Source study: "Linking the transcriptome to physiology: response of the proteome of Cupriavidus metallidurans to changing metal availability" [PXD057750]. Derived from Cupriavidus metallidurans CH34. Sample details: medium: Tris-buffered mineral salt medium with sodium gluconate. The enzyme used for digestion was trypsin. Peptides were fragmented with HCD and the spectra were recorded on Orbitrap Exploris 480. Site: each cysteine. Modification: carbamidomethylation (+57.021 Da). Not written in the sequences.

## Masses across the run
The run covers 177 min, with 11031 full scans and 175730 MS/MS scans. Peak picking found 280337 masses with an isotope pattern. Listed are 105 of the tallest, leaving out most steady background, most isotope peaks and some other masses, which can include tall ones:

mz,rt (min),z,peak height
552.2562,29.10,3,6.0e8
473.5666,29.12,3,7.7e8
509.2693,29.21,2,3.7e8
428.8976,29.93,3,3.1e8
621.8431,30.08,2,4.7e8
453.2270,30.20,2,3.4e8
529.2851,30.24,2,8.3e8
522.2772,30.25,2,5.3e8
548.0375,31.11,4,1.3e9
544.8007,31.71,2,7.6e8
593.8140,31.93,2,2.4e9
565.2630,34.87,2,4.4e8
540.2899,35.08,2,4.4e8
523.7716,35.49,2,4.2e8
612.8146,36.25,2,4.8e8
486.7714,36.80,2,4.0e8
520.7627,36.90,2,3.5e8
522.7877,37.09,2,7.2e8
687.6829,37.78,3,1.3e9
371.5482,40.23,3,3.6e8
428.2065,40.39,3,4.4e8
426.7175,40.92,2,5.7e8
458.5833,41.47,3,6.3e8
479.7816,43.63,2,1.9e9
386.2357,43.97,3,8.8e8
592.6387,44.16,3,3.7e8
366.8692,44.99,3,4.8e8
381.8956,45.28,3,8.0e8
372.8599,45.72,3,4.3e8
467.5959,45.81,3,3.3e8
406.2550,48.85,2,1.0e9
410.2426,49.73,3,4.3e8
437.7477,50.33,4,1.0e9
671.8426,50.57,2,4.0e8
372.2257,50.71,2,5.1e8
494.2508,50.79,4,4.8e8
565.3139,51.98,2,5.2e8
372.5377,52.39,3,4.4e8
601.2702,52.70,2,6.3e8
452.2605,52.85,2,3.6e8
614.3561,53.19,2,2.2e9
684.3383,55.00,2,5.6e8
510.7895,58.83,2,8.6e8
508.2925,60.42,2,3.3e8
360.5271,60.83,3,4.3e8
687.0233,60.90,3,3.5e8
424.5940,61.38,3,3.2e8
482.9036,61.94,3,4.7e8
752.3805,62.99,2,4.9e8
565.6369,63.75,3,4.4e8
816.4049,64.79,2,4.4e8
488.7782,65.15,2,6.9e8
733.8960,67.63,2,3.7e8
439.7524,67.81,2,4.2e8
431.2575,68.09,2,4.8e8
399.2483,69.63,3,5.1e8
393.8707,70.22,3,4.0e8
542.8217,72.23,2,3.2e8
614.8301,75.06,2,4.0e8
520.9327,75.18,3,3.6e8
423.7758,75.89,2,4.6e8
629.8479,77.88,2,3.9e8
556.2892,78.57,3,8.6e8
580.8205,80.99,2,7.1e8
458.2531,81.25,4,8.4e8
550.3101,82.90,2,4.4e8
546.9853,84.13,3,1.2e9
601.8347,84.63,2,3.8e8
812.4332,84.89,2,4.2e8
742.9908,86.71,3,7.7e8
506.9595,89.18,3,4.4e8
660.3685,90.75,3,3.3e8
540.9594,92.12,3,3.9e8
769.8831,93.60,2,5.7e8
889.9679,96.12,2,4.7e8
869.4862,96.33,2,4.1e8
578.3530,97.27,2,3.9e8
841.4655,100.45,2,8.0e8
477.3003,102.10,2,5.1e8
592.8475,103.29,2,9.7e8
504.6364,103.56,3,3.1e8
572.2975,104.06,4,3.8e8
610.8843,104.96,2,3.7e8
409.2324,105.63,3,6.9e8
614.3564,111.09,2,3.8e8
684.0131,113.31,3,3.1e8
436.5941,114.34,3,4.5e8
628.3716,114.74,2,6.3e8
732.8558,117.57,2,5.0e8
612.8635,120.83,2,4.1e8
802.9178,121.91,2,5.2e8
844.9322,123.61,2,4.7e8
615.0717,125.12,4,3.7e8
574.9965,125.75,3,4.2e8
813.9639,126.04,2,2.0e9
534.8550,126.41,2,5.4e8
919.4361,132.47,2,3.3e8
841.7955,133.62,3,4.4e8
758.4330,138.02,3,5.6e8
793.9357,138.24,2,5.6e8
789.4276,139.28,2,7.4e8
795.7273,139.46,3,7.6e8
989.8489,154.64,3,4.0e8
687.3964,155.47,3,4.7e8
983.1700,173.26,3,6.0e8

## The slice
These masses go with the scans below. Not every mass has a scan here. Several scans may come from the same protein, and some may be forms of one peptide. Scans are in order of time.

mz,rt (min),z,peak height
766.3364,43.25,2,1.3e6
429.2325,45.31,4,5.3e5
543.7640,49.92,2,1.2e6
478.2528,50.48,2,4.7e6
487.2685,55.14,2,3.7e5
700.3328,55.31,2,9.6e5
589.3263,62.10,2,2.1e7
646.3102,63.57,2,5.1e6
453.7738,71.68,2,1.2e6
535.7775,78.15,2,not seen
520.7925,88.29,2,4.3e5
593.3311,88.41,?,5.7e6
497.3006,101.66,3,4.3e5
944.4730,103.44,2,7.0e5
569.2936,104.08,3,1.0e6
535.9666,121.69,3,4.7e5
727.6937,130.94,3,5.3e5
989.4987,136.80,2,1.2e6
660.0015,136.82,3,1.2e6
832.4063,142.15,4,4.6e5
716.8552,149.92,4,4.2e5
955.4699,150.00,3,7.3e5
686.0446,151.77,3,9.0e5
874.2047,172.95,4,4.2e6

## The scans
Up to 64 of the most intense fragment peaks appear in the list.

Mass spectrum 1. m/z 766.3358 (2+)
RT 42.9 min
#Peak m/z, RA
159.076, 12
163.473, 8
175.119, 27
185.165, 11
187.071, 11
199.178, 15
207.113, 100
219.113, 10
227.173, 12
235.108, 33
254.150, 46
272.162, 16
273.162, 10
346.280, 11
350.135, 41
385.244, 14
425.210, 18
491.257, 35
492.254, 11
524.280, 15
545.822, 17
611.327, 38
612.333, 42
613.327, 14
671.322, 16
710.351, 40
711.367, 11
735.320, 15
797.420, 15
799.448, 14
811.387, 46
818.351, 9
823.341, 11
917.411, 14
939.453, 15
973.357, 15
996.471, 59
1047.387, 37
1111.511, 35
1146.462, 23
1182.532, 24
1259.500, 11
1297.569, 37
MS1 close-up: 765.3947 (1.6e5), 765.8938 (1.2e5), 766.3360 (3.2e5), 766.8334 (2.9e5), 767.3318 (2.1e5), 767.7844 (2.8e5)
Explained peaks:
m/z 159.076: int TG
m/z 175.119: y1
m/z 187.071: int DA
m/z 207.113: a2
m/z 235.108: b2
m/z 350.135: b3
m/z 425.210: y3
m/z 524.280: y4
m/z 710.351: y6
m/z 811.387: y7
m/z 939.453: y8
m/z 996.471: y9
m/z 1111.511: y10
m/z 1182.532: y11
m/z 1297.569: y12
Top hit: SFDADGQTGEVSYR
Assignment confidence: near certain
Source protein: NRDE family protein (Rmet_1832, Q1LMB5)

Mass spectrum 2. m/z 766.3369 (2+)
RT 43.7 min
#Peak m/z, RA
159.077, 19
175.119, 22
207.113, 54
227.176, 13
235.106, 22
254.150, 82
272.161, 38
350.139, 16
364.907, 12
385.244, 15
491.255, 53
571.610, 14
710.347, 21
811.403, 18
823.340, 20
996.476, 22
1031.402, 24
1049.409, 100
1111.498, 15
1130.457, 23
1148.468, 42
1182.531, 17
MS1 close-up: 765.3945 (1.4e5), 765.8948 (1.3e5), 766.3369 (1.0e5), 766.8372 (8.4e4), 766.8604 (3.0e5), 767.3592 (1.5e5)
The same precursor as scan 1. Shared peaks include that scan's b2, b3, y1, y6, y7, y9, y10 and y11.
Explained peaks:
m/z 175.119: y1
m/z 207.113: a2
m/z 235.106: b2
m/z 350.139: b3
m/z 710.347: y6
m/z 811.403: y7
m/z 996.476: y9
m/z 1111.498: y10
m/z 1182.531: y11
Top hit: SFDADGQTGEVSYR
Assignment confidence: near certain
Source protein: NRDE family protein (Rmet_1832, Q1LMB5)

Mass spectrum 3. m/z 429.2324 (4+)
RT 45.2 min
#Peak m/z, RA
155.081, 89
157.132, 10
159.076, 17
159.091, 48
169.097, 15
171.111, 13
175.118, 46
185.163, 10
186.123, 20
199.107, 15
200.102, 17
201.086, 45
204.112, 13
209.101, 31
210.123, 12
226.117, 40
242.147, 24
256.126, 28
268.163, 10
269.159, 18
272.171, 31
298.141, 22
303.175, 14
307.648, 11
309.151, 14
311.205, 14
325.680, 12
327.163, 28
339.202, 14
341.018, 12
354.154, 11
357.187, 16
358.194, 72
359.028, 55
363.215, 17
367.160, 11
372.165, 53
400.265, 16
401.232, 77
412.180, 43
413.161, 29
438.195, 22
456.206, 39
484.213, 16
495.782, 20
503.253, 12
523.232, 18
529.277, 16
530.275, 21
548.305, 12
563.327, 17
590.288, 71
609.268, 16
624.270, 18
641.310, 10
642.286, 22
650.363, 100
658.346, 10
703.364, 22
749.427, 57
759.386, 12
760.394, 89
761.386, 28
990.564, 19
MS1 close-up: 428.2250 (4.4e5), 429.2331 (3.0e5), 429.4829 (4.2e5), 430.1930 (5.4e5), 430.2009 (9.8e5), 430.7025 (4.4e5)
Explained peaks:
m/z 175.118: y1
m/z 226.117: int PGA
m/z 242.147: int GAI
m/z 256.126: int PGT
m/z 272.171: y2
m/z 325.680: y5^2
m/z 327.163: int TPGA
m/z 339.202: int PGAI
m/z 354.154: b3-18
m/z 363.215: y10^3
m/z 372.165: b3
m/z 400.265: y3
m/z 495.782: y9^2
m/z 563.327: y4
m/z 609.268: b6-18
m/z 650.363: y5
m/z 749.427: y6
m/z 761.386: b15-18^2
m/z 990.564: y9
Top hit: YAHPGTPGAIVSYKPR
Assignment confidence: near certain
Source protein: Aldehyde dehydrogenase 2 (ACDH-II) (aldB, Q1LCY9)

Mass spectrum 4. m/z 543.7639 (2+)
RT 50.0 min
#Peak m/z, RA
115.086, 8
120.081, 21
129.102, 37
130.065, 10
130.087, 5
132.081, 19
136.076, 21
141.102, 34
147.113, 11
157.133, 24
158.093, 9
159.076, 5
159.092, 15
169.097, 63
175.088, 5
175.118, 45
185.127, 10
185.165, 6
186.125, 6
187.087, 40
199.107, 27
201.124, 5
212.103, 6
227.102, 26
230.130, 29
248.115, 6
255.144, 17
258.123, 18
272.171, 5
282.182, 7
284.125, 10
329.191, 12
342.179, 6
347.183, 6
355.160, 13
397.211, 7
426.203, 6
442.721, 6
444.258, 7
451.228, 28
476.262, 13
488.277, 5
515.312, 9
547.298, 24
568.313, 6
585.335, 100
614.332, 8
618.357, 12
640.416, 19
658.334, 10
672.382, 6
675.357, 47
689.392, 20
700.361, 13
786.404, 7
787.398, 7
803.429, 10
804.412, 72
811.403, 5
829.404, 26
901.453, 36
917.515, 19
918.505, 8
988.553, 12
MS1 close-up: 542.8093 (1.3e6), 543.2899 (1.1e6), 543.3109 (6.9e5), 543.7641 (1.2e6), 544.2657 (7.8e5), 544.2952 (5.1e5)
Explained peaks:
m/z 158.093: y1-17
m/z 159.092: imm. W
m/z 175.118: y1
m/z 230.130: a2
m/z 258.123: b2
m/z 284.125: int DPA
m/z 488.277: y4
m/z 568.313: y5-17
m/z 585.335: y5
m/z 700.361: y6
m/z 829.404: y7
Top hit: AWEDPAIER
Assignment confidence: near certain
Source protein: Enoyl-CoA hydratase (Rmet_4225, Q1LFI4)
Probable co-eluting peptide: LAPEQAFGPR, 2+, precursor 543.29. Ions: b2 185.127, y2 272.171, b3 282.182, y3 329.191, y4 476.262, y5 547.298, y6 675.357, y8 901.453

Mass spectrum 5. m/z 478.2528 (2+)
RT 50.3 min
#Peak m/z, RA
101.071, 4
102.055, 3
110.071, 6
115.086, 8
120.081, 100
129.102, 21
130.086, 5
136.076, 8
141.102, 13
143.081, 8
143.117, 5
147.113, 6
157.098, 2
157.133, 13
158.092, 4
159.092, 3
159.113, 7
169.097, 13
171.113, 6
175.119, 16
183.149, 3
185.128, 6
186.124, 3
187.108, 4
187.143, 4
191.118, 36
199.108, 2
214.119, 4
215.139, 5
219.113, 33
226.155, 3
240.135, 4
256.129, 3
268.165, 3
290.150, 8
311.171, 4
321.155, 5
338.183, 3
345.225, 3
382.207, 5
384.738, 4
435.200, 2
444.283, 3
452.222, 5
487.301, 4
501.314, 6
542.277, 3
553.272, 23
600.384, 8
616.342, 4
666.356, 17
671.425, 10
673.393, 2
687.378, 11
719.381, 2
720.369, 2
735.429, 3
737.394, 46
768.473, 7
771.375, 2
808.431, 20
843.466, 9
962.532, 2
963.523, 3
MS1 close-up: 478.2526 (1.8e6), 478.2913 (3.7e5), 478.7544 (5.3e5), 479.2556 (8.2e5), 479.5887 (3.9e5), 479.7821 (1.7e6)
Explained peaks:
m/z 115.086: int AA-28
m/z 120.081: imm. F
m/z 136.076: imm. Y
m/z 143.081: int AA
m/z 157.133: int AL-28
m/z 158.092: y1-17
m/z 175.119: y1
m/z 185.128: int AL
m/z 187.143: int LT-28
m/z 191.118: a2
m/z 215.139: int LT
m/z 219.113: b2
m/z 290.150: b3
m/z 321.155: y2-17
m/z 338.183: y2
m/z 435.200: y3-17
m/z 452.222: y3
m/z 553.272: y4
m/z 666.356: y5
m/z 719.381: y6-18
m/z 720.369: y6-17
m/z 737.394: y6
m/z 808.431: y7
Top hit: FAALTNYR
Assignment confidence: near certain
Source protein: NRDE family protein (Rmet_1832, Q1LMB5)
Probable co-eluting peptide: LGVAELQAR, 2+, precursor 478.78. Ions: b2 171.113, y4 487.301, y5 616.342, y6 687.378, y8 843.466

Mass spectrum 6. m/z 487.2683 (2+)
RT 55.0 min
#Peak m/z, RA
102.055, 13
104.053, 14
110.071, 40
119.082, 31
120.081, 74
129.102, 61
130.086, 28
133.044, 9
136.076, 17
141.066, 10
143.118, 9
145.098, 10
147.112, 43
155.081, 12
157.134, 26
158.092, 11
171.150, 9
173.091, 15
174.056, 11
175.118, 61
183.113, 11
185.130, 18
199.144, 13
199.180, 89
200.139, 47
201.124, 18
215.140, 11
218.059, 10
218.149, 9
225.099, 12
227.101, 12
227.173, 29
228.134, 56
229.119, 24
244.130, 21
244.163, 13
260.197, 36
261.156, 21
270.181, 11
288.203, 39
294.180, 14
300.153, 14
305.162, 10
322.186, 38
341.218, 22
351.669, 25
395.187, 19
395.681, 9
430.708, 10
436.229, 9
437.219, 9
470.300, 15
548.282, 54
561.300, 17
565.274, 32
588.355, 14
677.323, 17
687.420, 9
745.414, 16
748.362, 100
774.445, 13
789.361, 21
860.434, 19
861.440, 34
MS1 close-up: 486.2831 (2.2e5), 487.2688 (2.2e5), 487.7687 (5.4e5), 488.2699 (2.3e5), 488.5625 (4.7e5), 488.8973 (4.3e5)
Explained peaks:
m/z 158.092: y1-17
m/z 175.118: y1
m/z 201.124: a2
m/z 229.119: b2
m/z 300.153: b3
m/z 561.300: y5
m/z 745.414: y7
m/z 860.434: y8
Top hit: IDAIDISAR
Assignment confidence: likely
Source protein: Chemotaxis MCP methyltransferase, CheR-type (Rmet_3971, Q1LG87), if the peptide is right

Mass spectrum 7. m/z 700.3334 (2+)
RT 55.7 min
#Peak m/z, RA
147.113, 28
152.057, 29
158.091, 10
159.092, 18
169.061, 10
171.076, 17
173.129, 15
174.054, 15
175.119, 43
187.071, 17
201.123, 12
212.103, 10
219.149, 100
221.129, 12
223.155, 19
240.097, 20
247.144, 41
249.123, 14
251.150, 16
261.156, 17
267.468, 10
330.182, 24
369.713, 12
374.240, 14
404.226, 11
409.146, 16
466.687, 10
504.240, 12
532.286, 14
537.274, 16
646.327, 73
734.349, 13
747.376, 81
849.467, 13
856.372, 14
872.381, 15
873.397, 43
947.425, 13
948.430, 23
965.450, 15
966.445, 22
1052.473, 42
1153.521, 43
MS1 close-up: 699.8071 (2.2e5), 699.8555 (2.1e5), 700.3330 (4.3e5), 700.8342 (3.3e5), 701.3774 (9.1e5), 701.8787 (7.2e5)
Explained peaks: none made
Top hit: not identified

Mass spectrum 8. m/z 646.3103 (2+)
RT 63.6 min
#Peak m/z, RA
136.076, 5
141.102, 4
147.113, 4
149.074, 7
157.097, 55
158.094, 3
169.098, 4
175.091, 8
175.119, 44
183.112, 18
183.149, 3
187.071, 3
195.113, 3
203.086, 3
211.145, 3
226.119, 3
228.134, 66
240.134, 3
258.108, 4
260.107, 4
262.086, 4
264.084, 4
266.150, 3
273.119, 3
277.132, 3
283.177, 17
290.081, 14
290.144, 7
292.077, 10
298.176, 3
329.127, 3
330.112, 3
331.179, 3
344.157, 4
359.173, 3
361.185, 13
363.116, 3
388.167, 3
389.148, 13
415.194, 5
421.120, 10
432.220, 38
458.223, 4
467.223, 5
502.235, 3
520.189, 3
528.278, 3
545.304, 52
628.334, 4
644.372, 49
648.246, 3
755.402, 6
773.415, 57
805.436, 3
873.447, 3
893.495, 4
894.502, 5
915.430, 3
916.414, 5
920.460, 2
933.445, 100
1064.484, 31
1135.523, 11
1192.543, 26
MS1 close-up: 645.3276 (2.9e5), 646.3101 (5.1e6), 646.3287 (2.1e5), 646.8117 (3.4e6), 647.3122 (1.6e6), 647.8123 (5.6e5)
Explained peaks:
m/z 157.097: b2
m/z 158.094: y1-17
m/z 175.091: int AM-28
m/z 175.119: y1
m/z 187.071: int AD
m/z 203.086: int AM
m/z 228.134: b3
m/z 258.108: int AAD
m/z 260.107: int GAM
m/z 262.086: int CE-28
m/z 264.084: int MC-28
m/z 273.119: y2-17
m/z 290.081: int CE
m/z 290.144: y2
m/z 292.077: int MC
m/z 331.179: a4
m/z 344.157: y3-17
m/z 359.173: b4
m/z 361.185: y3
m/z 363.116: int AMC
m/z 389.148: int CEV
m/z 415.194: y4-17
m/z 421.120: int MCE
m/z 432.220: y4
m/z 458.223: y8-18^2
m/z 467.223: y8^2
m/z 502.235: int CEVL
m/z 520.189: int MCEV
m/z 528.278: y5-17
m/z 545.304: y5
m/z 644.372: y6
m/z 648.246: b6
m/z 755.402: y7-18
m/z 773.415: y7
m/z 915.430: y8-18
m/z 916.414: y8-17
m/z 933.445: y8
m/z 1064.484: y9
m/z 1135.523: y10
m/z 1192.543: y11
Top hit: VGAMCEVLAADR
Assignment confidence: near certain
Source protein: NRDE family protein (Rmet_1832, Q1LMB5)

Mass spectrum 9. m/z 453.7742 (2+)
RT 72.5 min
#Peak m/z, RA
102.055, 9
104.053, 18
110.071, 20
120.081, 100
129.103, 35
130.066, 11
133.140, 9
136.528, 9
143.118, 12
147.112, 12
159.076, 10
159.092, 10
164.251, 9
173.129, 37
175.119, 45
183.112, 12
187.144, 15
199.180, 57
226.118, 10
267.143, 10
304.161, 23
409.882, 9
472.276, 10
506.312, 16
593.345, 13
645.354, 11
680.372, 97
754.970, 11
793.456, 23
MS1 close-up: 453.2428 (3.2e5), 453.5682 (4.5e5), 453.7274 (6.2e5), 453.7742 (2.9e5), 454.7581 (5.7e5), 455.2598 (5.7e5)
Explained peaks:
m/z 120.081: imm. F
m/z 159.076: int SA
m/z 175.119: y1
m/z 199.180: a2
m/z 472.276: b5
m/z 506.312: y4
m/z 593.345: y5
m/z 680.372: y6
m/z 793.456: y7
Top hit: LLSSAFIR
Assignment confidence: near certain
Source protein: NRDE family protein (Rmet_1832, Q1LMB5)

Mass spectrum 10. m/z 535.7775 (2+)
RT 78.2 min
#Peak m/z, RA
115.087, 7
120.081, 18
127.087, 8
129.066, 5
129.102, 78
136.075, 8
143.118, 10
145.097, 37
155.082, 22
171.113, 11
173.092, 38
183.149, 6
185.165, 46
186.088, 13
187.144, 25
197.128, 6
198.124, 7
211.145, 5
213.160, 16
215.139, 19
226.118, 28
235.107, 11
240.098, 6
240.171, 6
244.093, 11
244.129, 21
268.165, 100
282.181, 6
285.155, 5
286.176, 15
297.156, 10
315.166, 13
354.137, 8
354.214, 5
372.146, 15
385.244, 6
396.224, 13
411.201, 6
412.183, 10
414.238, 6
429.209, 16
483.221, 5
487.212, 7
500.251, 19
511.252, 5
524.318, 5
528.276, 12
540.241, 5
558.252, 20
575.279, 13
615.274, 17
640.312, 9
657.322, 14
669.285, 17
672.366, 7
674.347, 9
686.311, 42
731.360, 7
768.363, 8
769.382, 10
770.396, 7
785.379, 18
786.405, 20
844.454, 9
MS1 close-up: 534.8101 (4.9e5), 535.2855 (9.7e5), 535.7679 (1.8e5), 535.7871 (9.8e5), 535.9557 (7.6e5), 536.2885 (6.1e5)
Explained peaks: none made
Top hit: unassigned

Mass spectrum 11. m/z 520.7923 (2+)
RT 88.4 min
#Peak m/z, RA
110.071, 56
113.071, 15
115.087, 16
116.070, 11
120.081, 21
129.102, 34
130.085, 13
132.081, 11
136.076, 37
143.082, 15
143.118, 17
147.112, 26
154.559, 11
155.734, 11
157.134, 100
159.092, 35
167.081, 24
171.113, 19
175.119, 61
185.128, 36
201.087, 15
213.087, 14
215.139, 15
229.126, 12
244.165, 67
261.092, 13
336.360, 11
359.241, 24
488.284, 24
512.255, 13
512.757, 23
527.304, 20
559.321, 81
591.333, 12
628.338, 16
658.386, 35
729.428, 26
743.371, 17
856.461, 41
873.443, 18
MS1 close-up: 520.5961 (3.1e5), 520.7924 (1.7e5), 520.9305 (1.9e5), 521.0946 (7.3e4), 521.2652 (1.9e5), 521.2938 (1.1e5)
Explained peaks:
m/z 129.102: y1-18
m/z 130.085: y1-17
m/z 147.112: y1
m/z 157.134: a2
m/z 159.092: imm. W
m/z 185.128: b2
m/z 244.165: y2
m/z 527.304: y4
m/z 628.338: y5
m/z 743.371: y6
m/z 856.461: y7
Top hit: ALLDTPWPK
Assignment confidence: near certain
Source protein: NRDE family protein (Rmet_1832, Q1LMB5)

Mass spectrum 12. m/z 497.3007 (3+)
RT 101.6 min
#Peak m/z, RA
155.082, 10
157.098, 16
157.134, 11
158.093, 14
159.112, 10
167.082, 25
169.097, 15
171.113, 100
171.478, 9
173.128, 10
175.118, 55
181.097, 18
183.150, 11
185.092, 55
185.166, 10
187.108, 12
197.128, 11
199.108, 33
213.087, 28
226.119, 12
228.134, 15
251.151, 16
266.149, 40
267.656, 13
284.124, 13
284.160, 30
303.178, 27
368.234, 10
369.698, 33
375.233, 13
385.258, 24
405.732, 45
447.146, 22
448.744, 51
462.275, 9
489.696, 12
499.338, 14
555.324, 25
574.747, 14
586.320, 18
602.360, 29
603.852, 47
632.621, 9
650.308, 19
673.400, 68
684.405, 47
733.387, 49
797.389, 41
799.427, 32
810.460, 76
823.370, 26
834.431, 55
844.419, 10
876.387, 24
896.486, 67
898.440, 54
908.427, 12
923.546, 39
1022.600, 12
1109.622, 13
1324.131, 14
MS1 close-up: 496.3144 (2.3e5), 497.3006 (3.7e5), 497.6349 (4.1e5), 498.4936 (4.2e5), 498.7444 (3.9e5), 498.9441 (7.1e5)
Explained peaks:
m/z 158.093: y1-17
m/z 171.113: b2
m/z 175.118: y1
m/z 266.149: int PSV-18
m/z 284.160: int PSV
m/z 375.233: y3
m/z 405.732: y7^2
m/z 462.275: y8^2
m/z 555.324: y10^2
m/z 602.360: y5
m/z 603.852: y11^2
m/z 673.400: y6
m/z 810.460: y7
m/z 923.546: y8
m/z 1022.600: y9
m/z 1109.622: y10
Top hit: IGIPSVIHANILSR
Assignment confidence: near certain
Source protein: Enoyl-CoA hydratase (Rmet_4225, Q1LFI4)

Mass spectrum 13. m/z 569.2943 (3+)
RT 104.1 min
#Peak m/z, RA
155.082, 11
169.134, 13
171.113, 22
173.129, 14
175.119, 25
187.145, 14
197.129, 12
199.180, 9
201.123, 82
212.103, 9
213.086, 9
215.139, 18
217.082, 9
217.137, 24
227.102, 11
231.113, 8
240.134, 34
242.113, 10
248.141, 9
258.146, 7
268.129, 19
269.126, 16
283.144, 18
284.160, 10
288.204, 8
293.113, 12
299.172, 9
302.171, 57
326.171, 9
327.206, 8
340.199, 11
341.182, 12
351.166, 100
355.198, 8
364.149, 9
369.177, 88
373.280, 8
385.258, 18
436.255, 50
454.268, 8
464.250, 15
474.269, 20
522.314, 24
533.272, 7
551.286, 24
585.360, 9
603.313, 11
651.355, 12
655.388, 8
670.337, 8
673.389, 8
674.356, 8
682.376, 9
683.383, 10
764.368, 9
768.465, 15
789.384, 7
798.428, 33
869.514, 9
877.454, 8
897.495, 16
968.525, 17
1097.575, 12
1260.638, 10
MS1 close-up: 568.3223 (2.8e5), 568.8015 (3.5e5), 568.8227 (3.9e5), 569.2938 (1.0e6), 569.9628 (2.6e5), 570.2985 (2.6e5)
Explained peaks:
m/z 171.113: b2
m/z 175.119: y1
m/z 288.204: y2
m/z 299.172: b3
m/z 385.258: y3
m/z 522.314: y4
m/z 651.355: y5
m/z 798.428: y6
m/z 897.495: y7
m/z 968.525: y8
m/z 1097.575: y9
m/z 1260.638: y10
Top hit: AVQFYEAVFEHPLR
Assignment confidence: near certain
Source protein: Lactoylglutathione lyase-like protein (Rmet_2932, Q1LJ71)

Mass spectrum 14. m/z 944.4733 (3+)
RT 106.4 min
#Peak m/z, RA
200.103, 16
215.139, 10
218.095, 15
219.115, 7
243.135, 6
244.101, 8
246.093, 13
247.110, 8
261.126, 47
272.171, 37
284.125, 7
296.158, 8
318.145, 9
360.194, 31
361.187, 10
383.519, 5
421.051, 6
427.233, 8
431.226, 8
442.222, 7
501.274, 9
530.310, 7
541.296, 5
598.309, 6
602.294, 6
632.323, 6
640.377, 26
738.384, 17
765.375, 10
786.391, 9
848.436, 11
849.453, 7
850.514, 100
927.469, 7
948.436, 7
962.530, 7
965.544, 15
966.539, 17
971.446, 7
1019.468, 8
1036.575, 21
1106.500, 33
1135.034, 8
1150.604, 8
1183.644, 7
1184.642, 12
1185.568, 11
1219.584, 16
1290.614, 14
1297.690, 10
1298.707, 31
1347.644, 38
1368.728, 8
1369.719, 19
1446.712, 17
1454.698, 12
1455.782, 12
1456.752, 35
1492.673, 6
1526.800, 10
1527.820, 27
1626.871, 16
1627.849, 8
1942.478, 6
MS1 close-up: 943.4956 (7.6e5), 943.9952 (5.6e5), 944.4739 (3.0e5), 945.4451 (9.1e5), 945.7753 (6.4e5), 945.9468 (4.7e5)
Explained peaks: none made
Top hit: no peptide assigned
Part of the spectrum fits: IM(ox)VASANFADPLPTAVPR, 2+, precursor 943.50. Ions: b2 261.126, y2 272.171, b3 360.194, y6 640.377, y8 850.514, y9 965.544, y10 1036.575, y11 1183.644, y12 1297.690, y13 1368.728, y15 1526.800

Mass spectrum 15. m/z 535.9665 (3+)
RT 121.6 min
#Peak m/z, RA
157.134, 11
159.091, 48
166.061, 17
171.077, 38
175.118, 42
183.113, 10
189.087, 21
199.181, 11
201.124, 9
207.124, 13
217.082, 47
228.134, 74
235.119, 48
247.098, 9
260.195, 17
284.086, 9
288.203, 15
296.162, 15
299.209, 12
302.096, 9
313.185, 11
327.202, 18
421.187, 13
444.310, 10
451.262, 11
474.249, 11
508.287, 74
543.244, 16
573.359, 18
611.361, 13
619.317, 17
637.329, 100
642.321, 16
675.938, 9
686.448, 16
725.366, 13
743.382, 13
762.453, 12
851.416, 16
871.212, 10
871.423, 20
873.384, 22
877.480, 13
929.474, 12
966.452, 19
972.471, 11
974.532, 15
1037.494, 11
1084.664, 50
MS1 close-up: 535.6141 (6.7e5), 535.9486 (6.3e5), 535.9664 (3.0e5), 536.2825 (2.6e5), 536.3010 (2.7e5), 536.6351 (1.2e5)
Explained peaks:
m/z 189.087: a2
m/z 217.082: b2
m/z 260.195: y2
m/z 444.310: y4
m/z 573.359: y5
m/z 611.361: y11^2
m/z 686.448: y6
m/z 1084.664: y10
Top hit: TDAPHPSTLIEALLK
Assignment confidence: very likely
Source protein: Chemotaxis MCP methyltransferase, CheR-type (Rmet_3971, Q1LG87)

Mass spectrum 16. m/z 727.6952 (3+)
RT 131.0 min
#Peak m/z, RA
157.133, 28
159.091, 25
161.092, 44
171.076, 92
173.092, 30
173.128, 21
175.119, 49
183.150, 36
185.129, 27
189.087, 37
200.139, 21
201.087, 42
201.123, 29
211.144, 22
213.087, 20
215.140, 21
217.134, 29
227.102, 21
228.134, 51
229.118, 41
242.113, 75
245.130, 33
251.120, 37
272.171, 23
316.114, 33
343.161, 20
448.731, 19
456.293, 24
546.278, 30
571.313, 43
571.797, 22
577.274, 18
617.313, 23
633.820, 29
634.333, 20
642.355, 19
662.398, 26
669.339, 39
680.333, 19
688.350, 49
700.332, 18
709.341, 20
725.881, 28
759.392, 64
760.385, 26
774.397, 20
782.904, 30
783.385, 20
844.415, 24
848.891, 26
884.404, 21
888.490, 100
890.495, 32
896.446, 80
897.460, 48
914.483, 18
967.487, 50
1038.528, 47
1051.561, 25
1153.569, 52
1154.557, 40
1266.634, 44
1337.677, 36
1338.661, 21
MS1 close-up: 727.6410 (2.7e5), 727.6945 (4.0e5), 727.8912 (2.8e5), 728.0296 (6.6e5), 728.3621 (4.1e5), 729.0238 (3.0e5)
Explained peaks:
m/z 157.133: int LA-28
m/z 159.091: imm. W
m/z 161.092: a2
m/z 171.076: b2-18
m/z 173.092: int TA
m/z 175.119: y1
m/z 185.129: int LA
m/z 189.087: b2
m/z 200.139: int IN-28
m/z 201.087: int AE
m/z 201.123: int DI-28
m/z 228.134: int IN
m/z 229.118: int DI
m/z 242.113: b3-18
m/z 245.130: y4^2
m/z 316.114: int AED
m/z 343.161: int DIN
m/z 448.731: y9^2
m/z 546.278: y5
m/z 577.274: y12^2
m/z 617.313: y6
m/z 633.820: y13^2
m/z 669.339: y14^2
m/z 688.350: y7
m/z 725.881: y15^2
m/z 759.392: y8
m/z 774.397: y16-17^2
m/z 782.904: y16^2
m/z 844.415: b8
m/z 896.446: y9
m/z 967.487: y10
m/z 1038.528: y11
m/z 1153.569: y12
m/z 1266.634: y13
m/z 1337.677: y14
Top hit: STAEDINLALDAAHAAAGAWGR
Assignment confidence: near certain
Source protein: Aldehyde dehydrogenase 2 (ACDH-II) (aldB, Q1LCY9)

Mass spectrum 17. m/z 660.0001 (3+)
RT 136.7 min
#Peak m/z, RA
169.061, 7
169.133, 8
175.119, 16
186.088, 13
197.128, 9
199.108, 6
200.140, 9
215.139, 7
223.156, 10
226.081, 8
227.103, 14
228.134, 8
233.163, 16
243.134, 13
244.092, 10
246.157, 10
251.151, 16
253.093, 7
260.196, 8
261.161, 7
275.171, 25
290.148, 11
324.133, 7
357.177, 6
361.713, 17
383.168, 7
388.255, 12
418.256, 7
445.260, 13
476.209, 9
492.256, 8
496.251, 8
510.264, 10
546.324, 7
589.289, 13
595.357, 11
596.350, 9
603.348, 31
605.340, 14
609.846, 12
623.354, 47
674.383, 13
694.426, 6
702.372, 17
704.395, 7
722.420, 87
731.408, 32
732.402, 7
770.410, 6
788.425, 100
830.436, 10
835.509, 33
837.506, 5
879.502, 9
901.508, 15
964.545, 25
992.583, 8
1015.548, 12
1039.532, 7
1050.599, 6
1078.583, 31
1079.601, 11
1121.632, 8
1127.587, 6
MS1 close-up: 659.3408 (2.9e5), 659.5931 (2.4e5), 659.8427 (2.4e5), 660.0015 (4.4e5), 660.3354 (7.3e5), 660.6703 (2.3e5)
Explained peaks:
m/z 169.061: b2-17
m/z 175.119: y1
m/z 186.088: b2
m/z 290.148: y2
m/z 476.209: y4
m/z 589.289: y5
m/z 702.372: y6
m/z 830.436: y7
Top hit: GQIGSNVESYLQLLADDR
Assignment confidence: very likely
Source protein: NRDE family protein (Rmet_1832, Q1LMB5)
Probable co-eluting peptide: HLGTTIVIENLGGAGGTIGAK, 3+, precursor 660.37. Ions: b2 251.151, y3 275.171, y4 388.255, b5 510.264, y6 546.324, y7 603.348, b6 623.354, y8 674.383, b7 722.420, y9 731.408, y10 788.425, b8 835.509, y11 901.508, b9 964.545, y12 1015.548, b10 1078.583

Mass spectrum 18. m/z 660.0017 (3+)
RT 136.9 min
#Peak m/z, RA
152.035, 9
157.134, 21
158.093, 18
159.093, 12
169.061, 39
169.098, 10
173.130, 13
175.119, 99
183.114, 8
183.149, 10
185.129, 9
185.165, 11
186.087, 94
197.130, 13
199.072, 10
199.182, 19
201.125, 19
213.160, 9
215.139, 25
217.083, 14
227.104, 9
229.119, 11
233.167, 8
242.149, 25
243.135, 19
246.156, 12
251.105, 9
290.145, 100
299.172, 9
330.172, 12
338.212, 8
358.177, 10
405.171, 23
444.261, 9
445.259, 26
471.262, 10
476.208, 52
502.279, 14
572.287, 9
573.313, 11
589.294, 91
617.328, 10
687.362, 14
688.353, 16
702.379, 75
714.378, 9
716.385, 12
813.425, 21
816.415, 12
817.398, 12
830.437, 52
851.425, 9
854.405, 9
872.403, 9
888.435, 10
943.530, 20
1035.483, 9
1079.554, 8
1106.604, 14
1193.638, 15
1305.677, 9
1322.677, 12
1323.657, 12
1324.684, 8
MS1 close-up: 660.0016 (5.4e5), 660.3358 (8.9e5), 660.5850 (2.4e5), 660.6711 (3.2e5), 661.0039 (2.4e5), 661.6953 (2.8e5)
The same precursor as scan 17 and at about the same time. The peaks in common include that scan's b2, y1, y2, y4, y5, y6 and y7.
Explained peaks:
m/z 157.134: int LA-28
m/z 158.093: a2
m/z 169.061: b2-17
m/z 175.119: y1
m/z 185.129: int LA
m/z 186.087: b2
m/z 199.072: int ES-18
m/z 201.125: int VE-28
m/z 217.083: int ES
m/z 229.119: int VE
m/z 242.149: int QI
m/z 251.105: int SY
m/z 290.145: y2
m/z 299.172: b3
m/z 405.171: y3
m/z 476.208: y4
m/z 589.294: y5
m/z 702.379: y6
m/z 813.425: y7-17
m/z 830.437: y7
m/z 854.405: b9-18
m/z 872.403: b9
m/z 888.435: y16-17^2
m/z 943.530: y8
m/z 1035.483: b10
m/z 1106.604: y9
m/z 1193.638: y10
m/z 1322.677: y11
Top hit: GQIGSNVESYLQLLADDR
Assignment confidence: near certain
Source protein: NRDE family protein (Rmet_1832, Q1LMB5)

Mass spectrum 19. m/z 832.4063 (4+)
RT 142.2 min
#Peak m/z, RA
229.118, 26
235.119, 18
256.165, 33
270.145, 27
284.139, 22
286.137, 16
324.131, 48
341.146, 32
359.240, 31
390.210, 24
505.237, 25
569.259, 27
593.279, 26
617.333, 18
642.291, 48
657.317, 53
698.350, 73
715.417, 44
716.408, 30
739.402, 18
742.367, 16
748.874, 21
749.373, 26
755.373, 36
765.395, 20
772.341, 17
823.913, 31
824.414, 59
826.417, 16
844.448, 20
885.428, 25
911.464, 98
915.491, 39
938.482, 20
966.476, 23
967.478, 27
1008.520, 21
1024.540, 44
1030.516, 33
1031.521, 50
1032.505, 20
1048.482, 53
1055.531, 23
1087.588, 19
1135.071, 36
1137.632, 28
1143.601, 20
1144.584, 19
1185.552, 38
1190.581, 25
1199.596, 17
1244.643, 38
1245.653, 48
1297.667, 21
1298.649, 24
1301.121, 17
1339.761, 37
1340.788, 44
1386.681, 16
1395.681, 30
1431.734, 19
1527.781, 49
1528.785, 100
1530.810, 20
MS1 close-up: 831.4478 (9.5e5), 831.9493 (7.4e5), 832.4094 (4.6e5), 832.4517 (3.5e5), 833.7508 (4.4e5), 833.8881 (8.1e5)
Explained peaks:
m/z 256.165: b3
m/z 324.131: int EHG
m/z 390.210: y4
m/z 505.237: y5
m/z 642.291: y6
m/z 698.350: b13-17^2
m/z 742.367: y13^2
m/z 748.874: b14-17^2
m/z 749.373: b14-17^2+i
m/z 755.373: y7
m/z 885.428: b17-17^2
m/z 911.464: y9
m/z 1024.540: y10
m/z 1032.505: b29^3
m/z 1137.632: y11
m/z 1297.667: y12
m/z 1395.681: b13-17
Top hit: ALAACQLFLTEHGTSADGWCLLGVLHDASGR
Assignment confidence: very likely
Source protein: Chemotaxis MCP methyltransferase, CheR-type (Rmet_3971, Q1LG87)

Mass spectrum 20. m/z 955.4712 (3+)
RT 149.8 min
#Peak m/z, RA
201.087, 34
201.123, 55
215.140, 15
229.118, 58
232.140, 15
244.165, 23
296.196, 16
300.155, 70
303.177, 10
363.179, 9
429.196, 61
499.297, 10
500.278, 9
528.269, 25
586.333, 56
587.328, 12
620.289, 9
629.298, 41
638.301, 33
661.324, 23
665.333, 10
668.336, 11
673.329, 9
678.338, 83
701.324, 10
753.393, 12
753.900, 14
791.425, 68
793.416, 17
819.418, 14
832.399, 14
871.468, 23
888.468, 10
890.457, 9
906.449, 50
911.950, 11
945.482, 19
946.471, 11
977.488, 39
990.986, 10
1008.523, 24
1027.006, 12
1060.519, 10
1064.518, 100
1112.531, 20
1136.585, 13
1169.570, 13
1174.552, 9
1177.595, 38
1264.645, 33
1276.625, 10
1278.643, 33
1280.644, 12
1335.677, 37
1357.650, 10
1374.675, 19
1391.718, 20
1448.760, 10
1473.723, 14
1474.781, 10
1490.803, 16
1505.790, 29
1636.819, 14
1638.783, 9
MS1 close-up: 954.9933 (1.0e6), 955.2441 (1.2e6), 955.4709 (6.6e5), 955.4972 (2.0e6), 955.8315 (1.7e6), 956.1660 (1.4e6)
Explained peaks:
m/z 201.123: a2
m/z 229.118: b2
m/z 300.155: b3
m/z 303.177: y3
m/z 429.196: b4
m/z 499.297: y5
m/z 528.269: b5
m/z 586.333: y6
m/z 668.336: y14^2
m/z 753.393: y16^2
m/z 753.900: y16^2+i
m/z 871.468: y9
m/z 911.950: y18^2
m/z 990.986: y20^2
m/z 1008.523: y10
m/z 1112.531: y23^2
m/z 1136.585: y11
m/z 1174.552: b24-18^2
m/z 1264.645: y13
m/z 1335.677: y14
m/z 1448.760: y15
m/z 1505.790: y16
m/z 1636.819: y17
Top hit: DLAEVIGDAGTWMGIAGAQHGLDSPVGAR
Assignment confidence: near certain
Source protein: NRDE family protein (Rmet_1832, Q1LMB5)
Probable co-eluting peptide: KFNEAAGNLNNTVVLTISADLPFAMGR, 3+, precursor 955.16. Ions: y2 232.140, y3 363.179, y6 678.338, y7 791.425, b8 832.399, y8 906.449, b9 945.482, y9 977.488, y10 1064.518, y11 1177.595, y12 1278.643, y14 1490.803

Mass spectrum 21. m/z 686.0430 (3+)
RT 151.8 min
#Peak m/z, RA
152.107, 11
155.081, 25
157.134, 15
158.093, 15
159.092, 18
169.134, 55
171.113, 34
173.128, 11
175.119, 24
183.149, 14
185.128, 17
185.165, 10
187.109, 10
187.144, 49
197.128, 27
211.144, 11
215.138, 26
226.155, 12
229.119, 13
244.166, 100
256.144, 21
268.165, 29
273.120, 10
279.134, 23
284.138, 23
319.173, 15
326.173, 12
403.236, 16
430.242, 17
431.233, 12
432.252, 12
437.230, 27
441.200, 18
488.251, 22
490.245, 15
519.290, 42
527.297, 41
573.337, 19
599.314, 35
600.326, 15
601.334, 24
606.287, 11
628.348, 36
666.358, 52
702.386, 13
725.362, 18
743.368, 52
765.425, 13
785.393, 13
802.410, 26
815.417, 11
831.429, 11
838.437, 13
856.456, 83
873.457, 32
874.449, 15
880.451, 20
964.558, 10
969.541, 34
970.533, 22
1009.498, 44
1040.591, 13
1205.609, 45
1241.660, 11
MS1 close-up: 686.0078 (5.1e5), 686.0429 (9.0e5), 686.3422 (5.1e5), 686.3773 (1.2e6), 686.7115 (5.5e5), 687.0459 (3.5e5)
Compared with scan 11, the neutral mass is about 1015.54 Da heavier. The peaks in common include scan 11's y2, y4, y5, y6 and y7.
Explained peaks:
m/z 159.092: imm. W
m/z 187.144: a2
m/z 197.128: b2-18
m/z 215.138: b2
m/z 226.155: y2-18
m/z 244.166: y2
m/z 268.165: int PGL
m/z 273.120: int SNA
m/z 430.242: y3
m/z 488.251: int PGLYG
m/z 527.297: y4
m/z 601.334: int PGLYGL
m/z 628.348: y5
m/z 702.386: b7
m/z 725.362: y6-18
m/z 743.368: y6
m/z 838.437: y7-18
m/z 856.456: y7
m/z 969.541: y8
m/z 1040.591: y9
m/z 1241.660: y11
Top hit: LTPGLYGLSNALLDTPWPK
Assignment confidence: near certain
Source protein: NRDE family protein (Rmet_1832, Q1LMB5)

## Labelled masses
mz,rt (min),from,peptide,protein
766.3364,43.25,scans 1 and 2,SFDADGQTGEVSYR,NRDE family protein (Q1LMB5)
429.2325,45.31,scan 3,YAHPGTPGAIVSYKPR,aldB
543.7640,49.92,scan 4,AWEDPAIER,Enoyl-CoA hydratase (Q1LFI4)
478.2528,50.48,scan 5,FAALTNYR,NRDE family protein (Q1LMB5)
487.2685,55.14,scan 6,IDAIDISAR (uncertain),"Chemotaxis MCP methyltransferase, CheR-type (Q1LG87), if the peptide is right"
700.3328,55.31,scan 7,no label,-
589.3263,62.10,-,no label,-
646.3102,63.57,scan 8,VGAMCEVLAADR,NRDE family protein (Q1LMB5)
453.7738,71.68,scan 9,LLSSAFIR,NRDE family protein (Q1LMB5)
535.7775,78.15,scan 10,no label,-
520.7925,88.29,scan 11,ALLDTPWPK,NRDE family protein (Q1LMB5)
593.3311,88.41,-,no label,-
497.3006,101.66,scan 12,IGIPSVIHANILSR,Enoyl-CoA hydratase (Q1LFI4)
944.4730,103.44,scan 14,no label,-
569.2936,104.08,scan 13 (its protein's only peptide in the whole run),AVQFYEAVFEHPLR,Lactoylglutathione lyase-like protein (Q1LJ71) (rests on one peptide)
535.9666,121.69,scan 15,TDAPHPSTLIEALLK,"Chemotaxis MCP methyltransferase, CheR-type (Q1LG87)"
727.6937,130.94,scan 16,STAEDINLALDAAHAAAGAWGR,aldB
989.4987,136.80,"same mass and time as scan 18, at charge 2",GQIGSNVESYLQLLADDR,NRDE family protein (Q1LMB5)
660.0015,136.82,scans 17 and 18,GQIGSNVESYLQLLADDR,NRDE family protein (Q1LMB5)
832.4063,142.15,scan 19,ALAACQLFLTEHGTSADGWCLLGVLHDASGR,"Chemotaxis MCP methyltransferase, CheR-type (Q1LG87)"
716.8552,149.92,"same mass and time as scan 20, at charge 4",DLAEVIGDAGTWMGIAGAQHGLDSPVGAR,NRDE family protein (Q1LMB5)
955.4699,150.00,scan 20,DLAEVIGDAGTWMGIAGAQHGLDSPVGAR,NRDE family protein (Q1LMB5)
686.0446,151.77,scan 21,LTPGLYGLSNALLDTPWPK,NRDE family protein (Q1LMB5)
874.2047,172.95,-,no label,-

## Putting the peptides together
- Scans 1, 2, 5, 8, 9, 11, 17, 18, 20 and 21: 8 peptides of NRDE family protein (Rmet_1832, Q1LMB5). These scans cover residues 47-83, 151-169, 174-203, 222-229 and 255-268 of its 284 residues.
- Scans 3 and 16: 2 peptides of Aldehyde dehydrogenase 2 (ACDH-II) (aldB, Q1LCY9). These scans cover residues 3-18 and 53-74 of its 506 residues.
- Scans 4 and 12: 2 peptides of Enoyl-CoA hydratase (Rmet_4225, Q1LFI4). These scans cover residues 149-162 and 227-235 of its 267 residues.
- Scans 15 and 19: 2 peptides of Chemotaxis MCP methyltransferase, CheR-type (Rmet_3971, Q1LG87). These scans cover residues 2-16 and 345-375 of its 429 residues. Scan 6 may belong here too.